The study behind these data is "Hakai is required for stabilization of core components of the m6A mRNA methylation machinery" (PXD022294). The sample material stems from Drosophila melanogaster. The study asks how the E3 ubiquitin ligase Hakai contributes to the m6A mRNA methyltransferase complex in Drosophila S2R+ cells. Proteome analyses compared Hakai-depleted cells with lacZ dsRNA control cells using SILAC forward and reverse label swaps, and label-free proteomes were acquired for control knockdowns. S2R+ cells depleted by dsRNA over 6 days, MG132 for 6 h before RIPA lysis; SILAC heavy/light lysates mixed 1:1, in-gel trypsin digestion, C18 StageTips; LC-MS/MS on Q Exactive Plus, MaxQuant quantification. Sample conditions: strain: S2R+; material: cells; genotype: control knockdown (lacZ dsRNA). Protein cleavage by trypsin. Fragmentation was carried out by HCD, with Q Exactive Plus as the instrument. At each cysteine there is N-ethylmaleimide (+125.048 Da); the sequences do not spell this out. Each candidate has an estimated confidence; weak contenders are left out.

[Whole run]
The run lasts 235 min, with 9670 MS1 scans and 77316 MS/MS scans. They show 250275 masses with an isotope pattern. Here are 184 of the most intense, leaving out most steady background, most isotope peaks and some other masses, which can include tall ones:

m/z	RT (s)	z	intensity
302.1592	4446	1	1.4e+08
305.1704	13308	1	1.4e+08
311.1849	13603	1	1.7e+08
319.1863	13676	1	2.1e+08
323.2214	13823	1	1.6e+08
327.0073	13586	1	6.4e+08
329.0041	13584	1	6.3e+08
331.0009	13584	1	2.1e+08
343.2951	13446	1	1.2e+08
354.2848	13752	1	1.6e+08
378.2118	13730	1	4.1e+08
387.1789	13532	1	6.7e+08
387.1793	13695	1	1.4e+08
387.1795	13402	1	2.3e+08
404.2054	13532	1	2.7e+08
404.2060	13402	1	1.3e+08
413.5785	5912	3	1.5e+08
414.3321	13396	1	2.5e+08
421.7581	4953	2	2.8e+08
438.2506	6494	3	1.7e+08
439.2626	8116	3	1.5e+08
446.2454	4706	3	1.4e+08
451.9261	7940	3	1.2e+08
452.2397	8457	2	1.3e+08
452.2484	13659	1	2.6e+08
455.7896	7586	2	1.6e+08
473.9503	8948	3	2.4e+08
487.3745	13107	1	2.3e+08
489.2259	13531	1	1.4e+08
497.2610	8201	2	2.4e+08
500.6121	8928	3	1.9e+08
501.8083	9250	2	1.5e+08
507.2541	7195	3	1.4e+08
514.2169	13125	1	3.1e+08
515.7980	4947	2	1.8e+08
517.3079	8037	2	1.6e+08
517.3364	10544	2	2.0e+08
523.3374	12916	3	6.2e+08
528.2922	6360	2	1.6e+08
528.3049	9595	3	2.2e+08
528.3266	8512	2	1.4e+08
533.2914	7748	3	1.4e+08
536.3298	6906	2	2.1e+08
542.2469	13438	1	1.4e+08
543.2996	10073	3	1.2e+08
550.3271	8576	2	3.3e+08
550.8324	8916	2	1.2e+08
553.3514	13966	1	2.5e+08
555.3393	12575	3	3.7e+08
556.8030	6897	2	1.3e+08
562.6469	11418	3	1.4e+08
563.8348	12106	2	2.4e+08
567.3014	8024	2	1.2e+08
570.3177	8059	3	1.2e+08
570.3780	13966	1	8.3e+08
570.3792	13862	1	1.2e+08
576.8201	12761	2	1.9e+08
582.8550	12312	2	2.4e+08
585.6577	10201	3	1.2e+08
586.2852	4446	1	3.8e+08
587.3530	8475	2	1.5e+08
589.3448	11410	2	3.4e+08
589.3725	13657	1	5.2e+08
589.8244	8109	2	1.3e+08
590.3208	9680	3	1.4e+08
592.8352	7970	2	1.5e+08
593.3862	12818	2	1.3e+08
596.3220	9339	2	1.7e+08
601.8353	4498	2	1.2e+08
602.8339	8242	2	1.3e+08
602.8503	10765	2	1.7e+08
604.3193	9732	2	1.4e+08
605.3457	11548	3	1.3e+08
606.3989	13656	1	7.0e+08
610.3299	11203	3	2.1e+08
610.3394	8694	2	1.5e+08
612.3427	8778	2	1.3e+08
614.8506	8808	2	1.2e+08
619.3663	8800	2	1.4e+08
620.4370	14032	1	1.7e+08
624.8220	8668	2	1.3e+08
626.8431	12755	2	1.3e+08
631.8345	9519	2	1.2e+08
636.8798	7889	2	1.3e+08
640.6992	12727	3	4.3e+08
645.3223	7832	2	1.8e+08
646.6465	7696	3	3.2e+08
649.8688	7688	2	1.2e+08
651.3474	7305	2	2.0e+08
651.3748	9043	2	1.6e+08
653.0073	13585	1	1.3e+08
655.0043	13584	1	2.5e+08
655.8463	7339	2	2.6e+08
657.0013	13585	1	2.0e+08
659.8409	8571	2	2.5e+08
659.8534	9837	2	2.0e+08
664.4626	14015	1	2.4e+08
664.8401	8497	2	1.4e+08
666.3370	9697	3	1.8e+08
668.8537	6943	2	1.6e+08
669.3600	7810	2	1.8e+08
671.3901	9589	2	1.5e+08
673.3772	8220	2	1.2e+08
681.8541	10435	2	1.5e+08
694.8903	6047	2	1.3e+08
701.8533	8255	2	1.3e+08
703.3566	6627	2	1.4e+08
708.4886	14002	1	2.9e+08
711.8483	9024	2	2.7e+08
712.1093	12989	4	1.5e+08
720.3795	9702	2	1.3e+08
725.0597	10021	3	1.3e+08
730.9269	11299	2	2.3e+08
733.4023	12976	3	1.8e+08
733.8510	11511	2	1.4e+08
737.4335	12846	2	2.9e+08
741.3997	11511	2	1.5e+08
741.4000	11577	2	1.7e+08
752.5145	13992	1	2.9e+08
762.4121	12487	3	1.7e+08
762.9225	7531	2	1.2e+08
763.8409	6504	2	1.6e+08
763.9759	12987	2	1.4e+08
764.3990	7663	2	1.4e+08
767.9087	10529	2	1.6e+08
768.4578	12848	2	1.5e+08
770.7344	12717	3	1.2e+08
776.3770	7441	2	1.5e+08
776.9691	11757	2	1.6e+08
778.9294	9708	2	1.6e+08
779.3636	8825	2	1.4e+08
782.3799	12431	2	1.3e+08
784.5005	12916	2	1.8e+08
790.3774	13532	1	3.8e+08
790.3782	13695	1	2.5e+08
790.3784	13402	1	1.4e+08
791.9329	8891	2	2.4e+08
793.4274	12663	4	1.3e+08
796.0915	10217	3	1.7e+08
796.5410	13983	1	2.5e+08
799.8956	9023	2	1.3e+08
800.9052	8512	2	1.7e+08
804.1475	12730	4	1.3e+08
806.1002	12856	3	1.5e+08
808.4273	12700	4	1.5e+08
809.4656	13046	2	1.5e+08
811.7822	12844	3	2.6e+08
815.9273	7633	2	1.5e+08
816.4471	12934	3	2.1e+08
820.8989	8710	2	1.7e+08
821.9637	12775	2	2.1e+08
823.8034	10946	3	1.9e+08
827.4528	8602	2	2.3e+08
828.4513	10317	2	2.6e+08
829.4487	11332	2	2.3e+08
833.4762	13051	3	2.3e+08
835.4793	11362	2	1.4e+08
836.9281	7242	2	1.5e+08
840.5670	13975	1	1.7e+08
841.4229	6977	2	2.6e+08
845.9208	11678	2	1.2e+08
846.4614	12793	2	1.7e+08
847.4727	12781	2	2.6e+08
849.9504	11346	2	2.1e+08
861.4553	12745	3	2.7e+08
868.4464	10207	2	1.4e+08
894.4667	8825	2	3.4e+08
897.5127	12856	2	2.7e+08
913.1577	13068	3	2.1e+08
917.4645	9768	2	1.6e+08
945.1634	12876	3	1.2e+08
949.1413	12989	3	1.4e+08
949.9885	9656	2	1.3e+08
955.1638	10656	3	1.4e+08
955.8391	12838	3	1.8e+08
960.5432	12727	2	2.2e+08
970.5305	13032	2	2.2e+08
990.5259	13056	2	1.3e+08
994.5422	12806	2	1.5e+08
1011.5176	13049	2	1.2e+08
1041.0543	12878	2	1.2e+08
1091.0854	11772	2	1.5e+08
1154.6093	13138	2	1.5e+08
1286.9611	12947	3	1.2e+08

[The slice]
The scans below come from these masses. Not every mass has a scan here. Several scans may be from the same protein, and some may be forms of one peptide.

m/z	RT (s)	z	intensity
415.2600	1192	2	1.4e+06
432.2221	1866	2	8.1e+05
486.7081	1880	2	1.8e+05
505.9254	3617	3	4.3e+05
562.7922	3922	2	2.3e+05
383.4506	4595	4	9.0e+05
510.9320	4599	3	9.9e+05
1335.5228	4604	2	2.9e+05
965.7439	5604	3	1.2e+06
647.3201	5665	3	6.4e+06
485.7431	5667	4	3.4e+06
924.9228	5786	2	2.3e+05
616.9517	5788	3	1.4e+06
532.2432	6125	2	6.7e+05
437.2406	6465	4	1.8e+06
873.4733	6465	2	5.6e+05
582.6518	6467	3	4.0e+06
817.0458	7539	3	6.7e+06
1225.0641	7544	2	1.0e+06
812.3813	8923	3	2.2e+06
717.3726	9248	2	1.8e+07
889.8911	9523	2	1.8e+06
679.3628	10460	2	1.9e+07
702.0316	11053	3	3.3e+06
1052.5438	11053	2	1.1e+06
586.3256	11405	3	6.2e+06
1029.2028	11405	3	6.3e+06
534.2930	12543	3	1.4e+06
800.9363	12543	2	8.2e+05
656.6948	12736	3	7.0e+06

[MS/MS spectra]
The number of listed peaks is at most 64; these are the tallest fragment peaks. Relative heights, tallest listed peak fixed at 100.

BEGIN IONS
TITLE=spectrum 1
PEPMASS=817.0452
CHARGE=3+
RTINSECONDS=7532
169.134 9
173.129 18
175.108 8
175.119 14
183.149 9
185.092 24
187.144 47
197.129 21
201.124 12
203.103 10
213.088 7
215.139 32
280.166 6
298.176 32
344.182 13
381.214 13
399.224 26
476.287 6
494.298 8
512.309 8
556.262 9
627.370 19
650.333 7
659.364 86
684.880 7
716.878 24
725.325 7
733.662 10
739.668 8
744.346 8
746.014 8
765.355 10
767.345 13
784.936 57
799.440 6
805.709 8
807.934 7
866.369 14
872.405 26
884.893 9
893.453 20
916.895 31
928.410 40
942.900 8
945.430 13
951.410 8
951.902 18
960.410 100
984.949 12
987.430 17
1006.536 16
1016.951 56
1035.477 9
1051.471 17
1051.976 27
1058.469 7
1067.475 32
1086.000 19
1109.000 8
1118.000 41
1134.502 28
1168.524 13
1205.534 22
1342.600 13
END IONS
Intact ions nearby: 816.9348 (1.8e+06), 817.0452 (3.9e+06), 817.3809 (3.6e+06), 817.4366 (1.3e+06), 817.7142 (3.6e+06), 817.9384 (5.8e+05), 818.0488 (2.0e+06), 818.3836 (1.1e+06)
Peptide call: LTTTLSTNQM[Oxidation]HAFDQNNCLR
Confidence in the match: near certain
Other possibilities: none in contention
Fragment ions:
* 173.13 = internal LS-CO
* 175.11 = internal TT-CO
* 175.12 = y1
* 185.09 = internal TT-H2O
* 187.14 = a2
* 197.13 = b2-H2O
* 201.12 = internal LS
* 203.10 = internal TT
* 215.14 = b2
* 298.18 = b3-H2O
* 399.22 = b4-H2O
* 512.31 = b5-H2O
* 744.35 = y5
* 866.37 = y13^2
* 872.41 = y6
* 884.89 = y14-CH4SO^2
* 916.90 = y14^2
* 928.41 = y15-CH4SO^2
* 951.41 = y15-H2O^2
* 951.90 = y15-NH3^2
* 960.41 = y15^2
* 984.95 = y16-CH4SO^2
* 987.43 = y7
* 1016.95 = y16^2
* 1035.48 = y17-CH4SO^2
* 1058.47 = y17-H2O^2
* 1067.48 = y17^2
* 1086.00 = y18-CH4SO^2
* 1109.00 = y18-H2O^2
* 1118.00 = y18^2
* 1134.50 = y8
* 1168.52 = y19^2
* 1205.53 = y9
* 1342.60 = y10

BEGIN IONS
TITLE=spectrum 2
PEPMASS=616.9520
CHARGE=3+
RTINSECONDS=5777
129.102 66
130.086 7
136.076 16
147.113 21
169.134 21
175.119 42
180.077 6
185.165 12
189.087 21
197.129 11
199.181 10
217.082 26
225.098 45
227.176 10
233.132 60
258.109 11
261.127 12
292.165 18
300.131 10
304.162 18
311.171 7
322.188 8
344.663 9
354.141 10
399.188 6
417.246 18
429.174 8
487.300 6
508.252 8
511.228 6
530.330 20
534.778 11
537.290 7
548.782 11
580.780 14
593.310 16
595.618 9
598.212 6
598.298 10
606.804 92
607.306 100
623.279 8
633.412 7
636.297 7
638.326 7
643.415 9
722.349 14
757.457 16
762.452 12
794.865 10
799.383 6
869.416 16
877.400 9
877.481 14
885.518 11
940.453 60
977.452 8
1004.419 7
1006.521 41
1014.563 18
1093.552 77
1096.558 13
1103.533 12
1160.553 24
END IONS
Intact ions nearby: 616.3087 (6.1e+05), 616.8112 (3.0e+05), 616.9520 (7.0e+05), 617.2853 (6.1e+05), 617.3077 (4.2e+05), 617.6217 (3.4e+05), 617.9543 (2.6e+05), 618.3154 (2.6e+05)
Peptide call: M[Oxidation]INGQEPSVM[Oxidation]HPWYK
Confidence in the match: very likely
Other possibilities: none in contention
Fragment ions:
* 129.10 = y1-H2O
* 130.09 = y1-NH3
* 136.08 = Y immonium
* 147.11 = y1
* 197.13 = b2-CH4SO
* 233.13 = a2
* 261.13 = b2
* 292.17 = y2-H2O
* 311.17 = b3-CH4SO
* 548.78 = y9-CH4SO^2
* 580.78 = y9^2
* 593.31 = y4
* 595.62 = precursor-CH4SO^3
* 636.30 = y10-H2O^2
* 722.35 = b7-CH4SO
* 794.87 = y13^2
* 877.40 = y6
* 1096.56 = y9-CH4SO
* 1160.55 = y9

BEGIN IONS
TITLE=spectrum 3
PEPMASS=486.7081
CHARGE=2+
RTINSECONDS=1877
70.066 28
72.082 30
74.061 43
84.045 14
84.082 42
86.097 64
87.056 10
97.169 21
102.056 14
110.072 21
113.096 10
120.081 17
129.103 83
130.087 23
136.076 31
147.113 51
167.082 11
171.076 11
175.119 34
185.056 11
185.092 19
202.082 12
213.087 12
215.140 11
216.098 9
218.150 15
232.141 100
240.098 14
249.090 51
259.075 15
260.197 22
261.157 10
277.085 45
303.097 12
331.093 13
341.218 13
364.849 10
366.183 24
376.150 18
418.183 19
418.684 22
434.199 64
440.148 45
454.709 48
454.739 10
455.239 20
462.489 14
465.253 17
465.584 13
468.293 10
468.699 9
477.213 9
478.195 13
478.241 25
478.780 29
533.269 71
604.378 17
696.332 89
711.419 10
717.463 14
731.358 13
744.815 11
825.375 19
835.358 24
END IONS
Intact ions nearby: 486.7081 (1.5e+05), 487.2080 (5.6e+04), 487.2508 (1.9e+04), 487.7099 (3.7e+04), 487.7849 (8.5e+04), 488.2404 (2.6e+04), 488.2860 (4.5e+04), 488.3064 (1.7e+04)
Peptide call: M[Oxidation]EYVSDGR
Confidence in the match: near certain
Other possibilities: none in contention
Fragment ions:
* 72.08 = V immonium
* 84.05 = E-H2O immonium
* 102.06 = E immonium
* 136.08 = Y immonium
* 175.12 = y1
* 213.09 = b2-CH4SO
* 232.14 = y2
* 249.09 = a2
* 259.08 = b2-H2O
* 277.09 = b2
* 376.15 = b3-CH4SO
* 434.20 = y4
* 440.15 = b3
* 454.71 = precursor-CH4SO^2
* 478.20 = precursor-NH3^2
* 533.27 = y5
* 696.33 = y6
* 825.38 = y7

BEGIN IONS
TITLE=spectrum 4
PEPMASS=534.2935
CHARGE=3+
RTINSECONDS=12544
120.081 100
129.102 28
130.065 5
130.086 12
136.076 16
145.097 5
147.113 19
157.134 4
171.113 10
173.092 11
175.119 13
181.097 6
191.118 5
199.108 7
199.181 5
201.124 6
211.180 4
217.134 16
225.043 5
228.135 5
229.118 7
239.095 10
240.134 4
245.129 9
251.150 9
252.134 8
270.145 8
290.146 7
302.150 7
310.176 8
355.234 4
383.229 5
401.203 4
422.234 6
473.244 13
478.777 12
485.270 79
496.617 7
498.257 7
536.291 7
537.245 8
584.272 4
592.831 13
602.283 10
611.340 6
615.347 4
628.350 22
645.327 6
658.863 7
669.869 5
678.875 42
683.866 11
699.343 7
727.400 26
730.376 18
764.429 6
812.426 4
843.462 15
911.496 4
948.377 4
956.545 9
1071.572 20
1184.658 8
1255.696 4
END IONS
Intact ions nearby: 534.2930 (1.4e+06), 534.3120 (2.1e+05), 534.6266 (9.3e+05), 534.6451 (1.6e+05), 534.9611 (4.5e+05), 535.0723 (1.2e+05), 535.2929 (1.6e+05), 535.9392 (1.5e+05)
Peptide call: FPTAIDILKEYYK
Confidence in the match: near certain
Other possibilities: none in contention
Fragment ions:
* 120.08 = F immonium
* 129.10 = y1-H2O
* 130.09 = y1-NH3
* 136.08 = Y immonium
* 145.10 = internal TA-CO
* 147.11 = y1
* 171.11 = internal PT-CO
* 173.09 = internal TA
* 181.10 = internal PT-H2O
* 199.11 = internal PT
* 201.12 = internal ID-CO
* 217.13 = a2
* 229.12 = internal ID
* 245.13 = b2
* 252.13 = internal PTA-H2O
* 270.15 = internal PTA
* 310.18 = y2
* 383.23 = internal PTAI
* 401.20 = internal TAID
* 422.23 = y6^2
* 473.24 = y3
* 478.78 = y7^2
* 485.27 = y12^3
* 498.26 = internal PTAID
* 536.29 = y8^2
* 584.27 = y4-H2O
* 592.83 = y9^2
* 602.28 = y4
* 611.34 = internal PTAIDI
* 628.35 = y10^2
* 645.33 = b6
* 669.87 = y11-H2O^2
* 678.88 = y11^2
* 727.40 = y12^2
* 730.38 = y5
* 843.46 = y6
* 956.55 = y7
* 1071.57 = y8
* 1184.66 = y9
* 1255.70 = y10

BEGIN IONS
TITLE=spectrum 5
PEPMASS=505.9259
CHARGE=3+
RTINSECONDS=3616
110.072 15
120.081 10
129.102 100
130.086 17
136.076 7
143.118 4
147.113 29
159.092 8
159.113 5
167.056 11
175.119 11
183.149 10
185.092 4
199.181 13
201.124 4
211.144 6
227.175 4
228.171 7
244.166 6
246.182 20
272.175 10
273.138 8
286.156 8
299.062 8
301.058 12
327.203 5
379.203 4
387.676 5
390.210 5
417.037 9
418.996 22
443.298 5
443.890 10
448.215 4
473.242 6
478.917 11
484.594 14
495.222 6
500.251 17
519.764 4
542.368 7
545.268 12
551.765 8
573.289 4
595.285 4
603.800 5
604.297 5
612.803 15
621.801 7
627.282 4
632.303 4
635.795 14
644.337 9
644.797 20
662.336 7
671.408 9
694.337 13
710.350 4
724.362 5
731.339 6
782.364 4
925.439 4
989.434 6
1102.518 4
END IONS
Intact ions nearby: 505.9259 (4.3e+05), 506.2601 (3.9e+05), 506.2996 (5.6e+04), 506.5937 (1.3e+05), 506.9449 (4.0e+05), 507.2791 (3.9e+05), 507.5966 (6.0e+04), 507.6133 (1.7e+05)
Peptide call: KVWLTNHM[Oxidation]DEVK
Confidence in the match: near certain
Other possibilities: none in contention
Fragment ions:
* 110.07 = H immonium
* 129.10 = y1-H2O
* 130.09 = y1-NH3
* 147.11 = y1
* 159.09 = W immonium
* 211.14 = b2-NH3
* 228.17 = b2
* 246.18 = y2
* 387.68 = y6^2
* 484.59 = precursor-CH4SO^3
* 495.22 = y8^2
* 500.25 = precursor-NH3^3
* 519.76 = y9-CH4SO^2
* 551.77 = y9^2
* 573.29 = y5-CH4SO
* 612.80 = y10-CH4SO^2
* 627.28 = b10-NH3^2
* 635.80 = b10^2
* 644.80 = y10^2
* 662.34 = y11-CH4SO^2
* 694.34 = y11^2
* 710.35 = y6-CH4SO
* 925.44 = y8-CH4SO
* 989.43 = y8
* 1102.52 = y9

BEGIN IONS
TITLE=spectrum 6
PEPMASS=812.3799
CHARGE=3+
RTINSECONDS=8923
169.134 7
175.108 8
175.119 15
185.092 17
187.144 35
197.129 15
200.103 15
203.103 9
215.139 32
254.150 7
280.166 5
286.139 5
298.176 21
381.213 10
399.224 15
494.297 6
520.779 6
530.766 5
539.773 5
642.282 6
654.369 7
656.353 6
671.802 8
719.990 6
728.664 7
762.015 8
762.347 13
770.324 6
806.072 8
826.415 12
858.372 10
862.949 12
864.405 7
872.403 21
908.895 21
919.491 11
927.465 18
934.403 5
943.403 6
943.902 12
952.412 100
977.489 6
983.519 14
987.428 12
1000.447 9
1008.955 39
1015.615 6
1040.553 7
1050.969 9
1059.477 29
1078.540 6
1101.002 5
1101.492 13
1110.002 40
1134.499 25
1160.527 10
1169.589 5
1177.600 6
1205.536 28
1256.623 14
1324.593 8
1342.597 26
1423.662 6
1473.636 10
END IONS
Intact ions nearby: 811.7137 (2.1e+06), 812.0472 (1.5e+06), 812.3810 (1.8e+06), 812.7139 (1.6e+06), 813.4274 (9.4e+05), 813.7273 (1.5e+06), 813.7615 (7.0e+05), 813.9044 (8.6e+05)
Peptide call: LTTTLSTNQMHAFDQNNCLR as its M+2 isotope
Confidence in the match: near certain
Other possibilities: none in contention
Fragment ions:
* 175.11 = internal TT-CO
* 175.12 = y1
* 185.09 = internal TT-H2O
* 187.14 = a2
* 197.13 = b2-H2O
* 203.10 = internal TT
* 215.14 = b2
* 298.18 = b3-H2O
* 399.22 = b4-H2O
* 671.80 = y10^2
* 858.37 = y13^2
* 872.40 = y6
* 908.90 = y14^2
* 943.40 = y15-H2O^2
* 943.90 = y15-NH3^2
* 952.41 = y15^2
* 987.43 = y7
* 1000.45 = y16-NH3^2
* 1008.96 = y16^2
* 1050.97 = y17-NH3^2
* 1059.48 = y17^2
* 1101.00 = y18-H2O^2
* 1101.49 = y18-NH3^2
* 1110.00 = y18^2
* 1134.50 = y8
* 1160.53 = y19^2
* 1205.54 = y9
* 1324.59 = y10-H2O
* 1342.60 = y10
* 1473.64 = y11

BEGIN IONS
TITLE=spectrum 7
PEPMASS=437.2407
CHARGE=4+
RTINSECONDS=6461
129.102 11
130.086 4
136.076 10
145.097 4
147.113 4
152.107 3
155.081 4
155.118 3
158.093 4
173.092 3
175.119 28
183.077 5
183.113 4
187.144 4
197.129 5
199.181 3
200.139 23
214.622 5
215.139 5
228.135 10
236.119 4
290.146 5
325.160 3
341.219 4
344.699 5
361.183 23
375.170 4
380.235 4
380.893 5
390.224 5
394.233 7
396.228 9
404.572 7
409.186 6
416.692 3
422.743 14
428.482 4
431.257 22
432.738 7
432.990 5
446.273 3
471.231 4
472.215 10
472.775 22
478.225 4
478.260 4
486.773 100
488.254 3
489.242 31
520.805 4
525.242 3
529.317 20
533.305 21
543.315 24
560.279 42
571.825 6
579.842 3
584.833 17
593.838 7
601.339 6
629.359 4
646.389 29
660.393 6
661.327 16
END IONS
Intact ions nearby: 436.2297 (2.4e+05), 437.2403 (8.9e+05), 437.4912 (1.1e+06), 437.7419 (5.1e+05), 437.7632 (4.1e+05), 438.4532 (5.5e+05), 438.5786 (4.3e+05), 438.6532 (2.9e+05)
Peptide call: RRDFLVGQLTAQADR
Confidence in the match: near certain
Other possibilities: none in contention
Fragment ions:
* 145.10 = internal TA-CO
* 155.08 = internal TA-H2O
* 158.09 = y1-NH3
* 173.09 = internal TA
* 175.12 = y1
* 187.14 = internal LT-CO
* 197.13 = internal LT-H2O
* 214.62 = b3^2
* 215.14 = internal LT
* 236.12 = y4-H2O^2
* 290.15 = y2
* 344.70 = b5^2
* 361.18 = y3
* 394.23 = b6^2
* 396.23 = b10^3
* 422.74 = b7^2
* 432.74 = precursor-H2O^4
* 432.99 = precursor-H2O^4 13C
* 471.23 = y4-H2O
* 472.22 = y4-NH3
* 478.26 = b8-NH3^2
* 486.77 = b8^2
* 489.24 = y4
* 543.32 = b9^2
* 560.28 = y5
* 584.83 = b10-H2O^2
* 593.84 = b10^2
* 629.36 = b11^2
* 661.33 = y6

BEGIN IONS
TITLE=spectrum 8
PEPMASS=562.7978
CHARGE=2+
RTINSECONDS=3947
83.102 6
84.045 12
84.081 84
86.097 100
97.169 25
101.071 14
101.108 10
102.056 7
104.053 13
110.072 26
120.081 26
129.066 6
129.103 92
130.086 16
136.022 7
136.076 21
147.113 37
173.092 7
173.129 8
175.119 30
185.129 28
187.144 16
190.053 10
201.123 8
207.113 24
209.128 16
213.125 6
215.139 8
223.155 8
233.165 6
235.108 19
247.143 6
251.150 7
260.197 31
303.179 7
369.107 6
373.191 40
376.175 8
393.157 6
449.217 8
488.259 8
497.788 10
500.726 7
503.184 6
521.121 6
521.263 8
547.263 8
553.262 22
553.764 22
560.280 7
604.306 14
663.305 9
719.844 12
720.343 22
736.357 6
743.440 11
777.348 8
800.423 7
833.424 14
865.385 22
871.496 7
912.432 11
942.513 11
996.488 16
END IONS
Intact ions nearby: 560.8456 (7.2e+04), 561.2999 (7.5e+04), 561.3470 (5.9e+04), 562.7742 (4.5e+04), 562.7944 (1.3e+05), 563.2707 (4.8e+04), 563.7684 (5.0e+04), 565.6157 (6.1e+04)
Peptide call: KYLTEDDLK
Confidence in the match: near certain
Other possibilities: none in contention
Fragment ions:
* 84.05 = E-H2O immonium
* 84.08 = K-NH3 immonium
* 86.10 = L/I immonium
* 101.11 = a1
* 102.06 = E immonium
* 129.10 = y1-H2O
* 130.09 = y1-NH3
* 136.08 = Y immonium
* 147.11 = y1
* 260.20 = y2
* 720.34 = y6
* 833.42 = y7
* 996.49 = y8

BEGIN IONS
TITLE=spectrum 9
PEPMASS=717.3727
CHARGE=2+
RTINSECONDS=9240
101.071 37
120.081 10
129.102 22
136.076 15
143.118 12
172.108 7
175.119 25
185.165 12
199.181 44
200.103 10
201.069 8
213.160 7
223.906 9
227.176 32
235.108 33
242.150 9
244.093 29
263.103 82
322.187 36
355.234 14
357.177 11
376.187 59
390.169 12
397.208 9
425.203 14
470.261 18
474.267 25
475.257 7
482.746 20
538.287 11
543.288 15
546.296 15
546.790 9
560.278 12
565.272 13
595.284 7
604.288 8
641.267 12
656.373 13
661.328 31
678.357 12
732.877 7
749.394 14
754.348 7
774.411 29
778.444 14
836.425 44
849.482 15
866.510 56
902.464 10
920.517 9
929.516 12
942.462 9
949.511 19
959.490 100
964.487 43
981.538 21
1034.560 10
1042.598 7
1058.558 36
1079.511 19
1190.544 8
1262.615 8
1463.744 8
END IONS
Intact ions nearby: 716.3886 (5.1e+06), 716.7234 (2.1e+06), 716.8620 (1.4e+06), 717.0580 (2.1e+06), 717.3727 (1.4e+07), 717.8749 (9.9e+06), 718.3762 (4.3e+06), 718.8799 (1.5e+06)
Compared with scan 7, this peptide measures about 312.20 Da lighter. Shared peaks include that scan's y1, y5 and y6.
Peptide call: DFLVGQLTAQADR
Confidence in the match: near certain
Other possibilities: none in contention
Fragment ions:
* 101.07 = Q immonium
* 120.08 = F immonium
* 175.12 = y1
* 235.11 = a2
* 263.10 = b2
* 376.19 = b3
* 475.26 = b4
* 560.28 = y5
* 661.33 = y6
* 774.41 = y7
* 902.46 = y8
* 942.46 = y9-NH3
* 959.49 = y9
* 1058.56 = y10
Looks chimeric with: QAELLKPTSTQISAIQDFR, charge 3, m/z 716.05; its peaks: b2 200.10, y2 322.19, y4 565.27, y5 678.36, y6 749.39, y7 836.43, y8 949.51, y13 1463.74

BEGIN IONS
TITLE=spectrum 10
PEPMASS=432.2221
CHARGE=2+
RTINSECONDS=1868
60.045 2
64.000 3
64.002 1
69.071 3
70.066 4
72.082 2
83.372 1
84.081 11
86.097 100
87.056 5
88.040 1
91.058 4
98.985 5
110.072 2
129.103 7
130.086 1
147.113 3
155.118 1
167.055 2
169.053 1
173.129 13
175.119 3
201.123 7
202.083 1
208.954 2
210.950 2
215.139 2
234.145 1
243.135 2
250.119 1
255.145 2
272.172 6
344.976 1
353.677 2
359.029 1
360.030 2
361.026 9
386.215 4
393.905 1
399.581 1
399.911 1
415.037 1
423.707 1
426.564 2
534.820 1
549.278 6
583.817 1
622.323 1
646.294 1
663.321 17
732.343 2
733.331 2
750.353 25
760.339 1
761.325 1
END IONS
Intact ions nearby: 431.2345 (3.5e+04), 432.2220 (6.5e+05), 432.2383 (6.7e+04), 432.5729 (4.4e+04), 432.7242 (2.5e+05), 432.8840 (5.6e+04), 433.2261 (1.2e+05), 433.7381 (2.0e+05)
Peptide call: ISNYNPR
Confidence in the match: near certain
Other possibilities: none in contention
Fragment ions:
* 60.05 = S immonium
* 70.07 = P immonium
* 86.10 = L/I immonium
* 87.06 = N immonium
* 173.13 = a2
* 175.12 = y1
* 201.12 = b2
* 202.08 = internal SN
* 255.15 = y2-NH3
* 272.17 = y2
* 386.22 = y3
* 423.71 = precursor-NH3^2
* 549.28 = y4
* 646.29 = y5-NH3
* 663.32 = y5
* 732.34 = y6-H2O
* 733.33 = y6-NH3
* 750.35 = y6

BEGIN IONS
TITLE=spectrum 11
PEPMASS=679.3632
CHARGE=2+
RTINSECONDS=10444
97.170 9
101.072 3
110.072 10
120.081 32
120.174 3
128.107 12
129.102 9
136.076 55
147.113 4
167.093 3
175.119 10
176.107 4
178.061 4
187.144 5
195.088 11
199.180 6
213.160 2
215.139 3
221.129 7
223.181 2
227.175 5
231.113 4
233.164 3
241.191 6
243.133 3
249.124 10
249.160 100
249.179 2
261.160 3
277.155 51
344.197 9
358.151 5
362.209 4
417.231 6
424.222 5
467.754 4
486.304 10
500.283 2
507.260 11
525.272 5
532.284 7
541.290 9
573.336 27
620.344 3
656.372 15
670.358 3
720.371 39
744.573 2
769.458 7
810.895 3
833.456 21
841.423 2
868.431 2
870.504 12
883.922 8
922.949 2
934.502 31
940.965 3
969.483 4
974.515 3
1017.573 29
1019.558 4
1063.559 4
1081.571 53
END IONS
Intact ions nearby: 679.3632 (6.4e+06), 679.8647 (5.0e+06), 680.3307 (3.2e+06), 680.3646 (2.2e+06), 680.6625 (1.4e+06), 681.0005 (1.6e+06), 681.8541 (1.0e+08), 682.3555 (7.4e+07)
Peptide call: YIFTIM[Oxidation]SPLTR
Confidence in the match: near certain
Other possibilities: none in contention
Fragment ions:
* 120.08 = F immonium
* 136.08 = Y immonium
* 175.12 = y1
* 187.14 = internal TI-CO
* 215.14 = internal TI
* 221.13 = internal FT-CO
* 231.11 = internal FT-H2O
* 233.16 = internal IF-CO
* 249.12 = internal FT
* 249.16 = a2
* 261.16 = internal IF
* 277.16 = b2
* 344.20 = internal IFT-H2O
* 362.21 = internal IFT
* 417.23 = y7^2
* 424.22 = b3
* 467.75 = y8^2
* 486.30 = y4
* 507.26 = b4-H2O
* 525.27 = b4
* 532.28 = y9-H2O^2
* 541.29 = y9^2
* 573.34 = y5
* 620.34 = b5-H2O
* 656.37 = y6-CH4SO
* 670.36 = precursor-H2O^2
* 720.37 = y6
* 769.46 = y7-CH4SO
* 833.46 = y7
* 870.50 = y8-CH4SO
* 934.50 = y8
* 969.48 = b8
* 1017.57 = y9-CH4SO
* 1063.56 = y9-H2O
* 1081.57 = y9

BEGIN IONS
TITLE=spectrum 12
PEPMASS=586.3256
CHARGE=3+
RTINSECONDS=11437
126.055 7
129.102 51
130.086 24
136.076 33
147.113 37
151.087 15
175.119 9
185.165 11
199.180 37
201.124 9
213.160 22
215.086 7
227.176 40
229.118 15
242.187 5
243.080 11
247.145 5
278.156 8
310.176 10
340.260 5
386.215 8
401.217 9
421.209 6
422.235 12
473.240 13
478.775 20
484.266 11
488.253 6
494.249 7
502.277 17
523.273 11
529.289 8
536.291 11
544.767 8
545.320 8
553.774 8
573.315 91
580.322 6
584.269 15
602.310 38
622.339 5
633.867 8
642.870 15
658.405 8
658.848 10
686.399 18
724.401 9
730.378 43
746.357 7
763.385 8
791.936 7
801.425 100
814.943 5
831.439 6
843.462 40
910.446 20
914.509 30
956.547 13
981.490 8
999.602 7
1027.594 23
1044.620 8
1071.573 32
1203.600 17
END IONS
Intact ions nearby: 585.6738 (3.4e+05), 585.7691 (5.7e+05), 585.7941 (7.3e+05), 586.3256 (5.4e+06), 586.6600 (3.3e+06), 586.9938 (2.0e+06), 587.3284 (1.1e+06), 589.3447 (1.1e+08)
Relative to scan 4, this peptide measures about 156.10 Da heavier. Shared peaks include scan 4's y3, y5, y6, y6^2, y7, y7^2, y8 and y8^2. Shifted by that mass: that scan's b6 to 801.43 (b7 here).
Peptide call: RFPTAIDILKEYYK
Confidence in the match: near certain
Other possibilities: none in contention
Fragment ions:
* 129.10 = y1-H2O
* 130.09 = y1-NH3
* 136.08 = Y immonium
* 147.11 = y1
* 199.18 = internal IL-CO
* 201.12 = internal ID-CO
* 227.18 = internal IL
* 229.12 = internal ID
* 242.19 = internal LK
* 278.16 = b5-H2O^2
* 310.18 = y2
* 401.22 = b7^2
* 421.21 = internal KEY
* 422.24 = y6^2
* 473.24 = y3
* 478.78 = y7^2
* 484.27 = b4-H2O
* 502.28 = b4
* 536.29 = y8^2
* 545.32 = a5
* 573.32 = b5
* 580.32 = precursor-H2O^3
* 584.27 = y4-H2O
* 633.87 = b11-H2O^2
* 642.87 = b11^2
* 658.41 = a6
* 686.40 = b6
* 724.40 = b12^2
* 730.38 = y5
* 791.94 = y13-H2O^2
* 801.43 = b7
* 843.46 = y6
* 914.51 = b8
* 956.55 = y7
* 999.60 = a9
* 1027.59 = b9
* 1071.57 = y8

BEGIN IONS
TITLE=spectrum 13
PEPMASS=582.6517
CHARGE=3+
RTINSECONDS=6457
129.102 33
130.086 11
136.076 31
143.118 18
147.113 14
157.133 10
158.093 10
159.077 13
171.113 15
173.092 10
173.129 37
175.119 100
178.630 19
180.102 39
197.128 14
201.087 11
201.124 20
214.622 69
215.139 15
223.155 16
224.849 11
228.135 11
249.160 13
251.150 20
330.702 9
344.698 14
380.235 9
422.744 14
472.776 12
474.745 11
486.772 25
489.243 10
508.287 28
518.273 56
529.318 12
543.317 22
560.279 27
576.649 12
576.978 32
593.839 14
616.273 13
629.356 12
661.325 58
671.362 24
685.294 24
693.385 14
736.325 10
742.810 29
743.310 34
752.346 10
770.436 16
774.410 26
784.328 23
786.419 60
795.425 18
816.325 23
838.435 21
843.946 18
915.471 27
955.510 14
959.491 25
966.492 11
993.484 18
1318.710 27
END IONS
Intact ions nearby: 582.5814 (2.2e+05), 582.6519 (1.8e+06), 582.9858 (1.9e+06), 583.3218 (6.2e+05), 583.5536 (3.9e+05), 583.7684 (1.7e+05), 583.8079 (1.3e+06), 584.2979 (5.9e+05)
The same neutral mass as scan 7, in a different charge state and at about the same time. The peaks in common include that scan's b8^2, b9^2, b10^2, b11^2, y1, y4, y5 and y6.
Peptide call: RRDFLVGQLTAQADR
Confidence in the match: near certain
Other possibilities: none in contention
Fragment ions:
* 158.09 = y1-NH3
* 173.09 = internal TA
* 175.12 = y1
* 197.13 = internal LT-H2O
* 214.62 = b3^2
* 215.14 = internal LT
* 344.70 = b5^2
* 422.74 = b7^2
* 486.77 = b8^2
* 489.24 = y4
* 543.32 = b9^2
* 560.28 = y5
* 576.65 = precursor-H2O^3
* 576.98 = precursor-NH3^3
* 593.84 = b10^2
* 629.36 = b11^2
* 661.33 = y6
* 671.36 = b5-NH3
* 693.39 = b12^2
* 770.44 = b6-NH3
* 774.41 = y7
* 786.42 = b14^2
* 795.43 = y14^2
* 955.51 = b8-NH3
* 959.49 = y9
* 1318.71 = y12

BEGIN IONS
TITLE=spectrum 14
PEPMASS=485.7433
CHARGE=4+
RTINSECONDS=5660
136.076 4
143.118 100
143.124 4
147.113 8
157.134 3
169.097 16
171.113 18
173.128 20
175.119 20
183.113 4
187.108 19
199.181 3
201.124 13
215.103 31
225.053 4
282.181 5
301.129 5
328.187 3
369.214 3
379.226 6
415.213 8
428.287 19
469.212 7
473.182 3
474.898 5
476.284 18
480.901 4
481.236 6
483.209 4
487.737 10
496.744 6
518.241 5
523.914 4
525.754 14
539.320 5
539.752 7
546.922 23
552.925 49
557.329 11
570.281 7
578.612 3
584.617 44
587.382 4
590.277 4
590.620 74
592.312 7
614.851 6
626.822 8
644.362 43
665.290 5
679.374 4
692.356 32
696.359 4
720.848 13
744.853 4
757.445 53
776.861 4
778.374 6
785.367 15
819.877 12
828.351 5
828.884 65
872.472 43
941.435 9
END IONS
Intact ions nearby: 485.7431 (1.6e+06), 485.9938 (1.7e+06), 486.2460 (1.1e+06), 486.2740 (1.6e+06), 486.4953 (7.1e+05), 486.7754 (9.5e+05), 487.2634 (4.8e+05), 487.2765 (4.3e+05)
Peptide call: GIISEYREYHTDTTVR
Confidence in the match: near certain
Other possibilities: none in contention
Fragment ions:
* 136.08 = Y immonium
* 143.12 = a2
* 171.11 = b2
* 173.13 = internal IS-CO
* 175.12 = y1
* 183.11 = internal IS-H2O
* 201.12 = internal IS
* 301.13 = internal YH
* 415.21 = y7^2
* 476.28 = y4
* 480.90 = y11^3
* 481.24 = precursor-H2O^4
* 487.74 = y8-H2O^2
* 496.74 = y8^2
* 523.91 = y12^3
* 552.93 = y13^3
* 590.62 = y14^3
* 692.36 = y6
* 720.85 = y11^2
* 776.86 = y12-NH3^2
* 785.37 = y12^2
* 819.88 = y13-H2O^2
* 828.88 = y13^2

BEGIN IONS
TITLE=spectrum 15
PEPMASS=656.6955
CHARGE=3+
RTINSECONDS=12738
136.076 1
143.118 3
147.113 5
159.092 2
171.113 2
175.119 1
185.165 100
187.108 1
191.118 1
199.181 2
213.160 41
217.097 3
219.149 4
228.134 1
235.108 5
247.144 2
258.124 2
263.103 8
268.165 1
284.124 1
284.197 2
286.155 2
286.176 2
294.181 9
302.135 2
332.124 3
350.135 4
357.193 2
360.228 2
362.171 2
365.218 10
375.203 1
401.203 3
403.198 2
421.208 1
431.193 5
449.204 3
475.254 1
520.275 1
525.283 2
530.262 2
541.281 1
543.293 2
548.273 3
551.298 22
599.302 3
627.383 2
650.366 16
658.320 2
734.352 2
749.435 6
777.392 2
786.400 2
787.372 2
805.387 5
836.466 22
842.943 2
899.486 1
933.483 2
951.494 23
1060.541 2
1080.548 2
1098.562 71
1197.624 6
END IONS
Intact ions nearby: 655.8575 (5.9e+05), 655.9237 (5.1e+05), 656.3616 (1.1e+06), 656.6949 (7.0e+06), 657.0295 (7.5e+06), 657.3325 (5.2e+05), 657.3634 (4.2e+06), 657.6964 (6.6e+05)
Peptide call: GLLINFIHTNW[Dioxidation]PELLR
Confidence in the match: toss-up
Other possibilities: none in contention
Fragment ions:
* 143.12 = a2
* 159.09 = W immonium
* 171.11 = b2
* 175.12 = y1
* 284.20 = b3
* 599.30 = y9^2
* 627.38 = y5
* 777.39 = y12-H2O^2
* 786.40 = y12^2
* 842.94 = y13^2
* 899.49 = y14^2
* 1060.54 = y8

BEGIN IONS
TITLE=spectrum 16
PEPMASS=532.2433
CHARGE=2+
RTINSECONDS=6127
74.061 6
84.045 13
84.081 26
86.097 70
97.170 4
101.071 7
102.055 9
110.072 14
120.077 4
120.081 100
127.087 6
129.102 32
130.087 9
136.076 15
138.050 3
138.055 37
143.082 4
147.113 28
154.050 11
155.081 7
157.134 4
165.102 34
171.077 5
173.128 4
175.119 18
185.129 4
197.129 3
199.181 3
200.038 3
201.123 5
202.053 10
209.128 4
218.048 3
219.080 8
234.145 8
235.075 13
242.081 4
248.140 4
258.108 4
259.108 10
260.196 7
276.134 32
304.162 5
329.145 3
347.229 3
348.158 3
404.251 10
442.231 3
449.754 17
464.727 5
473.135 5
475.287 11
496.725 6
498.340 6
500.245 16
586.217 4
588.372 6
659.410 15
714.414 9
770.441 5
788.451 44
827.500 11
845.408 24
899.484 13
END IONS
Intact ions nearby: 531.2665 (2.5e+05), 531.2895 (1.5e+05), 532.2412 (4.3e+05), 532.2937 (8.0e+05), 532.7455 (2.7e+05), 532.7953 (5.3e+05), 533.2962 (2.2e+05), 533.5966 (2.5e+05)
Peptide call: AM[Oxidation]CDELLK
Confidence in the match: near certain
Other possibilities: none in contention
Fragment ions:
* 84.05 = E-H2O immonium
* 84.08 = K-NH3 immonium
* 86.10 = L/I immonium
* 102.06 = E immonium
* 129.10 = y1-H2O
* 130.09 = y1-NH3
* 147.11 = y1
* 155.08 = b2-CH4SO
* 219.08 = b2
* 260.20 = y2
* 464.73 = y7-CH4SO^2
* 496.73 = y7^2
* 500.25 = precursor-CH4SO^2
* 845.41 = y6
Looks chimeric with: FQEALAGLSK, charge 2, m/z 532.29; its peaks: y2 234.15, b2 276.13, y3 347.23, y4 404.25, y5 475.29, y6 588.37, y7 659.41, y8 788.45

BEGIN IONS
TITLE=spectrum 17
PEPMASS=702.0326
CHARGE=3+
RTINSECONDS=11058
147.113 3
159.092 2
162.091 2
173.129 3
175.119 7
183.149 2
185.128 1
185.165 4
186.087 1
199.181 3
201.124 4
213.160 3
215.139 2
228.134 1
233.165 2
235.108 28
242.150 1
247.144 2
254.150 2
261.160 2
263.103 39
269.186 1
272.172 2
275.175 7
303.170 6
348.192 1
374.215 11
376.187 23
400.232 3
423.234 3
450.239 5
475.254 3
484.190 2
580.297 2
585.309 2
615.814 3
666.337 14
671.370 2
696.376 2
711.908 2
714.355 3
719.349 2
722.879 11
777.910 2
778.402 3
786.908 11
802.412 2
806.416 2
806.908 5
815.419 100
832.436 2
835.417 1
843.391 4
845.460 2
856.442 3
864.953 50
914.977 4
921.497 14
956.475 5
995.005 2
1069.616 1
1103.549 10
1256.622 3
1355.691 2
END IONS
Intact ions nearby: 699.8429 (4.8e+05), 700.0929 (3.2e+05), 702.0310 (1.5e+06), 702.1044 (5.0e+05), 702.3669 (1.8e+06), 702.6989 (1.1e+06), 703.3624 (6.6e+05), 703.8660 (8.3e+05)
Relative to scan 9, this peptide measures about 670.35 Da heavier. Recurring here: that scan's b2, b3, b4 and y1.
Peptide call: DFLVGQLTAQADRLSDQAR
Confidence in the match: near certain
Other possibilities: none in contention
Fragment ions:
* 173.13 = internal LS-CO
* 175.12 = y1
* 185.17 = internal LV-CO
* 186.09 = internal GQ
* 201.12 = internal LS
* 213.16 = internal LV
* 215.14 = internal LT
* 233.17 = internal FL-CO
* 235.11 = a2
* 242.15 = internal QL
* 261.16 = internal FL
* 263.10 = b2
* 348.19 = a3
* 374.22 = y3
* 376.19 = b3
* 423.23 = y7^2
* 475.25 = b4
* 580.30 = y10^2
* 615.81 = y11^2
* 666.34 = y12^2
* 722.88 = y13^2
* 777.91 = y14-H2O^2
* 778.40 = y14-NH3^2
* 786.91 = y14^2
* 806.42 = y15-H2O^2
* 806.91 = y15-NH3^2
* 815.42 = y15^2
* 845.46 = y7
* 864.95 = y16^2
* 921.50 = y17^2
* 956.48 = b18-H2O^2

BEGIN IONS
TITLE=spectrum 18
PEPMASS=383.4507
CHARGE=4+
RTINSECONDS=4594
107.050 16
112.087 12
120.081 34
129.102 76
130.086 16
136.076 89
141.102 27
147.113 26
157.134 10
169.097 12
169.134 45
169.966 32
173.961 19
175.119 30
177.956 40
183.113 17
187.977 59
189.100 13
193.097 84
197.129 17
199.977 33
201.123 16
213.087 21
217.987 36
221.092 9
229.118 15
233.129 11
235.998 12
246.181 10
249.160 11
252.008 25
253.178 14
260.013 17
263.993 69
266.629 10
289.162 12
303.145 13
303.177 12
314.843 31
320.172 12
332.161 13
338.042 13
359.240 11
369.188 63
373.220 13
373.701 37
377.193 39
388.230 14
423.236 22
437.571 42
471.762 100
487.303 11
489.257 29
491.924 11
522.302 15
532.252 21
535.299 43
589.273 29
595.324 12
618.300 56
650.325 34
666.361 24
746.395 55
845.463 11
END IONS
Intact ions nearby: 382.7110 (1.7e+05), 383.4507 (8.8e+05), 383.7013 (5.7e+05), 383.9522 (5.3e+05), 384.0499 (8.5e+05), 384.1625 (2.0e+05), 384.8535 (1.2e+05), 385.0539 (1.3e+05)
Peptide call: GYRPDPVKEWQR
Confidence in the match: near certain
Other possibilities: none in contention
Fragment ions:
* 112.09 = R-NH3 immonium
* 136.08 = Y immonium
* 175.12 = y1
* 189.10 = b3^2
* 193.10 = a2
* 221.09 = b2
* 303.18 = y2
* 314.84 = y7^3
* 369.19 = internal RPD
* 373.70 = y5^2
* 377.19 = b3
* 423.24 = y6^2
* 437.57 = y10^3
* 471.76 = y7^2
* 489.26 = y3
* 491.92 = y11^3
* 532.25 = internal YRPD
* 589.27 = b5
* 618.30 = y4
* 746.40 = y5
* 845.46 = y6

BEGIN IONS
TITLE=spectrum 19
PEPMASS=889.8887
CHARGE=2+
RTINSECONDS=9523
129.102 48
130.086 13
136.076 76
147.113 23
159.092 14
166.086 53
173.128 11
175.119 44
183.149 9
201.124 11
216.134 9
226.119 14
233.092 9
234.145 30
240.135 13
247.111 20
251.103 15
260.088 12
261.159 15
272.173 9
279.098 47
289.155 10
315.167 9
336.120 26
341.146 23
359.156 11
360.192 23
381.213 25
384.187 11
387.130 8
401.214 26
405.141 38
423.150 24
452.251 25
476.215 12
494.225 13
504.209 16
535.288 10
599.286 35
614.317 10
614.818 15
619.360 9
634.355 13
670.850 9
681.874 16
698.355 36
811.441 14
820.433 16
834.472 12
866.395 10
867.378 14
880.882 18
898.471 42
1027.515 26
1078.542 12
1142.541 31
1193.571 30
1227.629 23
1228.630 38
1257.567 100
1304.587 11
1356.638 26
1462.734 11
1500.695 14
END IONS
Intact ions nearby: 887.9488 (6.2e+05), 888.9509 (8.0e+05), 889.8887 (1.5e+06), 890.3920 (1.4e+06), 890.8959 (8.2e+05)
Peptide call: YDGSVDDESIVM[Oxidation]AFSK
Confidence in the match: near certain
Other possibilities: none in contention
Fragment ions:
* 129.10 = y1-H2O
* 130.09 = y1-NH3
* 136.08 = Y immonium
* 147.11 = y1
* 173.13 = internal SI-CO
* 201.12 = internal SI
* 216.13 = y2-H2O
* 234.15 = y2
* 247.11 = internal VM[Oxidation]
* 251.10 = a2
* 260.09 = internal DGS
* 279.10 = b2
* 336.12 = b3
* 359.16 = internal DGSV
* 381.21 = y3
* 405.14 = b4-H2O
* 423.15 = b4
* 452.25 = y4
* 504.21 = b5-H2O
* 535.29 = y5-CH4SO
* 599.29 = y5
* 634.36 = y6-CH4SO
* 698.36 = y6
* 811.44 = y7
* 834.47 = y8-CH4SO
* 880.88 = precursor-H2O^2
* 898.47 = y8
* 1027.52 = y9
* 1078.54 = y10-CH4SO
* 1142.54 = y10
* 1193.57 = y11-CH4SO
* 1257.57 = y11
* 1356.64 = y12
* 1500.70 = y14

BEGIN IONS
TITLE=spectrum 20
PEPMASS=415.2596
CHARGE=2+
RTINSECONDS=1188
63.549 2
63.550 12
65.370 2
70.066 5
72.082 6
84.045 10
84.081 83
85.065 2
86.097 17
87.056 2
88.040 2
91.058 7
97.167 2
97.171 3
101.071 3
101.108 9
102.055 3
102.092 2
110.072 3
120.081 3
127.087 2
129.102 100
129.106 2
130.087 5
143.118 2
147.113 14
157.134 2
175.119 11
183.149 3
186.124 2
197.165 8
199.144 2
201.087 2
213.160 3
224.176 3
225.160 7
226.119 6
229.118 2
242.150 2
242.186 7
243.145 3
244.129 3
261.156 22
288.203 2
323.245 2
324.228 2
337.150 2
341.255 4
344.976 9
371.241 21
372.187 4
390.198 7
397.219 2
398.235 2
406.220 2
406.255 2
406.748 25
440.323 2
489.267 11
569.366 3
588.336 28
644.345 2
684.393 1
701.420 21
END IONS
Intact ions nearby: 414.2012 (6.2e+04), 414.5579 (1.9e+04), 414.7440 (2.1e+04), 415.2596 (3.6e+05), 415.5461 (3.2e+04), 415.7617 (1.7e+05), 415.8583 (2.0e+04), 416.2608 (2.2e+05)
Peptide call: KLVVENK
Confidence in the match: near certain
Other possibilities: none in contention
Fragment ions:
* 72.08 = V immonium
* 84.05 = E-H2O immonium
* 84.08 = K-NH3 immonium
* 86.10 = L/I immonium
* 87.06 = N immonium
* 101.11 = a1
* 102.06 = E immonium
* 129.10 = y1-H2O
* 130.09 = y1-NH3
* 147.11 = y1
* 224.18 = b2-H2O
* 225.16 = b2-NH3
* 242.19 = b2
* 243.15 = y2-H2O
* 244.13 = y2-NH3
* 261.16 = y2
* 323.25 = b3-H2O
* 324.23 = b3-NH3
* 341.26 = b3
* 372.19 = y3-H2O
* 390.20 = y3
* 406.26 = precursor-H2O^2
* 406.75 = precursor-NH3^2
* 440.32 = b4
* 489.27 = y4
* 569.37 = b5
* 588.34 = y5
* 684.39 = y6-NH3
* 701.42 = y6

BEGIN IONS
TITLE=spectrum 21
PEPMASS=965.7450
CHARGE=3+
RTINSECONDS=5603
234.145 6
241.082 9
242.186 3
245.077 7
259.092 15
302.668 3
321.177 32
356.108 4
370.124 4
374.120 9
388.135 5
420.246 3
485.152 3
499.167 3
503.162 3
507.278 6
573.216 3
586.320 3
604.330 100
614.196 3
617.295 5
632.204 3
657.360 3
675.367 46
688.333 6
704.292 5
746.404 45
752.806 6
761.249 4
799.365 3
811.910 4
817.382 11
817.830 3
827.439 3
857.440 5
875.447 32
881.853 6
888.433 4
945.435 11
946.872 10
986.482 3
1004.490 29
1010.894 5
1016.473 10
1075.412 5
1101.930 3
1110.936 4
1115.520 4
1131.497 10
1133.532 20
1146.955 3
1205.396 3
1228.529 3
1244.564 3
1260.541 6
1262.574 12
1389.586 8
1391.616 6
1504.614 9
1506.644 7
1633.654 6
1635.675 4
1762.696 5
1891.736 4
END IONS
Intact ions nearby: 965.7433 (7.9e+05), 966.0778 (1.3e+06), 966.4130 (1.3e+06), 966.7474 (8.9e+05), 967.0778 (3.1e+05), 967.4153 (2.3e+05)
Peptide call: IKMEDAEQADEEDEEEEEAAPSVSSK
Confidence in the match: near certain
Other possibilities: none in contention
Fragment ions:
* 234.15 = y2
* 241.08 = internal EE-H2O
* 242.19 = b2
* 245.08 = internal ED
* 259.09 = internal EE
* 302.67 = y6^2
* 321.18 = y3
* 356.11 = internal DEE-H2O
* 370.12 = internal EEE-H2O
* 374.12 = internal DEE
* 388.14 = internal EEE
* 420.25 = y4
* 503.16 = internal EEDE
* 507.28 = y5
* 586.32 = y6-H2O
* 604.33 = y6
* 617.30 = b5
* 657.36 = y7-H2O
* 675.37 = y7
* 688.33 = b6
* 746.40 = y8
* 752.81 = b13^2
* 799.37 = b7-H2O
* 817.38 = b7
* 857.44 = y9-H2O
* 875.45 = y9
* 881.85 = b15^2
* 945.44 = b8
* 986.48 = y10-H2O
* 1004.49 = y10
* 1010.89 = b17^2
* 1016.47 = b9
* 1075.41 = b18^2
* 1101.93 = b19-H2O^2
* 1110.94 = b19^2
* 1115.52 = y11-H2O
* 1131.50 = b10
* 1133.53 = y11
* 1244.56 = y12-H2O
* 1260.54 = b11
* 1262.57 = y12
* 1389.59 = b12
* 1391.62 = y13
* 1504.61 = b13
* 1506.64 = y14
* 1633.65 = b14
* 1635.68 = y15
* 1762.70 = b15
* 1891.74 = b16

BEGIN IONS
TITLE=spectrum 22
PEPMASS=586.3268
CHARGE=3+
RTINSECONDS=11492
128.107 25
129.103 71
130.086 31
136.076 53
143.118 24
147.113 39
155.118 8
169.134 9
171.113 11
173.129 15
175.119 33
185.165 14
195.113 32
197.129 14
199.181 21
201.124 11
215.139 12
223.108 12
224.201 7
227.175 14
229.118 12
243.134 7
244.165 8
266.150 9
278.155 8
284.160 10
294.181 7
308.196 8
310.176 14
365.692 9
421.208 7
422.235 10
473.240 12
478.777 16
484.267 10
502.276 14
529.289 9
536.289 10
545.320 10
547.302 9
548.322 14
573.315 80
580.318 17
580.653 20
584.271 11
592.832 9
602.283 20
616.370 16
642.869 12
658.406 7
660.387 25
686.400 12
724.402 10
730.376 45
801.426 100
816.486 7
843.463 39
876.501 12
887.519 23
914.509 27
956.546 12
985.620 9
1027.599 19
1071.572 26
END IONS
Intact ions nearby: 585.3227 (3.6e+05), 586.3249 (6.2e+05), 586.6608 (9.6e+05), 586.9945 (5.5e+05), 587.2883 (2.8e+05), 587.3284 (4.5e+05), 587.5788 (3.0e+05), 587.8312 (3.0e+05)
Same precursor as scan 12. Shared peaks include that scan's y3, y5, y6, y6^2, y7, y7^2, y8 and y8^2.
Peptide call: RFPTAIDILKEYYK
Confidence in the match: near certain
Other possibilities: none in contention
Fragment ions:
* 129.10 = y1-H2O
* 130.09 = y1-NH3
* 136.08 = Y immonium
* 147.11 = y1
* 199.18 = internal IL-CO
* 201.12 = internal ID-CO
* 227.18 = internal IL
* 229.12 = internal ID
* 278.16 = b5-H2O^2
* 310.18 = y2
* 365.69 = y5^2
* 421.21 = internal KEY
* 422.24 = y6^2
* 473.24 = y3
* 478.78 = y7^2
* 484.27 = b4-H2O
* 502.28 = b4
* 536.29 = y8^2
* 545.32 = a5
* 573.32 = b5
* 580.32 = precursor-H2O^3
* 580.65 = precursor-NH3^3
* 584.27 = y4-H2O
* 592.83 = y9^2
* 602.28 = y4
* 642.87 = b11^2
* 658.41 = a6
* 686.40 = b6
* 724.40 = b12^2
* 730.38 = y5
* 801.43 = b7
* 843.46 = y6
* 914.51 = b8
* 956.55 = y7
* 1027.60 = b9
* 1071.57 = y8

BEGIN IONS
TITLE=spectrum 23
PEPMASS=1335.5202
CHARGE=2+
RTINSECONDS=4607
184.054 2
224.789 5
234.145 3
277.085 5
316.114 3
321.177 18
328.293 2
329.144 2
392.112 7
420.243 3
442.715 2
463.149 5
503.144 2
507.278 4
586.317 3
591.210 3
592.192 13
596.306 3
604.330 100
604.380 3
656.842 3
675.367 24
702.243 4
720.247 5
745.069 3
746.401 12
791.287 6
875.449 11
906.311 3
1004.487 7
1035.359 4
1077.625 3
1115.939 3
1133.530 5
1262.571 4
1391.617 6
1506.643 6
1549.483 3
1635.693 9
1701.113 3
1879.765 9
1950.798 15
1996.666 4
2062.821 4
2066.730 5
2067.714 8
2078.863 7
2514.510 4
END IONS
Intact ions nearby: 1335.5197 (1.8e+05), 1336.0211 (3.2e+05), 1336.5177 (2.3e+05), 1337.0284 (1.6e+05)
Relative to scan 21, this peptide measures about 225.19 Da lighter. The peaks in common include that scan's y8, y9, y10, y11, y12, y13, y14 and y15. Shifted by that mass: that scan's b5 to 392.11 (b3 here), b6 to 463.15 (b4 here), b7 to 592.19 (b5 here), b8 to 720.25 (b6 here), b9 to 791.29 (b7 here).
Peptide call: M[Oxidation]EDAEQADEEDEEEEEAAPSVSSK
Confidence in the match: near certain
Other possibilities: none in contention
Fragment ions:
* 234.15 = y2
* 277.09 = b2
* 316.11 = internal EDA
* 321.18 = y3
* 329.14 = internal AEQ
* 392.11 = b3
* 420.24 = y4
* 463.15 = b4
* 507.28 = y5
* 586.32 = y6-H2O
* 592.19 = b5
* 604.33 = y6
* 675.37 = y7
* 702.24 = b6-H2O
* 720.25 = b6
* 746.40 = y8
* 791.29 = b7
* 875.45 = y9
* 906.31 = b8
* 1004.49 = y10
* 1035.36 = b9
* 1133.53 = y11
* 1262.57 = y12
* 1391.62 = y13
* 1506.64 = y14
* 1635.69 = y15
* 1879.77 = y17
* 1950.80 = y18
* 2066.73 = b18
* 2078.86 = y19

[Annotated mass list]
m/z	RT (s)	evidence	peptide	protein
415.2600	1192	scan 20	KLVVENK	Top2
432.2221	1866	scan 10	ISNYNPR	Top2
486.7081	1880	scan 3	M[Oxidation]EYVSDGR	Top2
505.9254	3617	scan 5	KVWLTNHM[Oxidation]DEVK	Top2
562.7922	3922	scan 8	KYLTEDDLK	Top2
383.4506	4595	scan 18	GYRPDPVKEWQR	Top2
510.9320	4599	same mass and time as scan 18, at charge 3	GYRPDPVKEWQR	Top2
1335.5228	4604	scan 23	M[Oxidation]EDAEQADEEDEEEEEAAPSVSSK	Top2
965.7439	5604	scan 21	IKMEDAEQADEEDEEEEEAAPSVSSK	Top2
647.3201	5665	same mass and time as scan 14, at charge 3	GIISEYREYHTDTTVR	Top2
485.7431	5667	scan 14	GIISEYREYHTDTTVR	Top2
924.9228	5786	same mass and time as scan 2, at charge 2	M[Oxidation]INGQEPSVM[Oxidation]HPWYK	Top2
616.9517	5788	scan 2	M[Oxidation]INGQEPSVM[Oxidation]HPWYK	Top2
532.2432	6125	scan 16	AM[Oxidation]CDELLK	Top2
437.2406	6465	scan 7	RRDFLVGQLTAQADR	Top2
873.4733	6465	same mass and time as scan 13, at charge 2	RRDFLVGQLTAQADR	Top2
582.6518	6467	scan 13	RRDFLVGQLTAQADR	Top2
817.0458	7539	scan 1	LTTTLSTNQM[Oxidation]HAFDQNNCLR	Top2
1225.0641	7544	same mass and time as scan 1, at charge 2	LTTTLSTNQM[Oxidation]HAFDQNNCLR	Top2
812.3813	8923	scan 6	LTTTLSTNQMHAFDQNNCLR as its M+2 isotope	Top2
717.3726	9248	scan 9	DFLVGQLTAQADR	Top2
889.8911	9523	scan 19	YDGSVDDESIVM[Oxidation]AFSK	Top2
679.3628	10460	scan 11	YIFTIM[Oxidation]SPLTR	Top2
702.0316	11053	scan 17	DFLVGQLTAQADRLSDQAR	Top2
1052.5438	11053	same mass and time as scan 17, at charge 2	DFLVGQLTAQADRLSDQAR	Top2
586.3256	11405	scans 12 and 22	RFPTAIDILKEYYK	Top2
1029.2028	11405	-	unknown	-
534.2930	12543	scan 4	FPTAIDILKEYYK	Top2
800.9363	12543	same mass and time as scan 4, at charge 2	FPTAIDILKEYYK	Top2
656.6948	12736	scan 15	GLLINFIHTNW[Dioxidation]PELLR (only a guess)	Top2, if the peptide is right

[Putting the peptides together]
- Scans 1, 2, 3, 4, 5, 6, 7, 8, 9, 10, 11, 12, 13, 14, 16, 17, 18, 19, 20, 21, 22 and 23: 19 peptides of DNA topoisomerase 2 (Top2, P15348). These scans cover residues 501-509, 620-635, 642-653, 785-795, 844-850, 859-873, 879-886, 932-947, 973-1006, 1015-1035, 1044-1050, 1054-1061, 1063-1074 and 1076-1101 of its 1447 residues. Scan 15 may belong here too.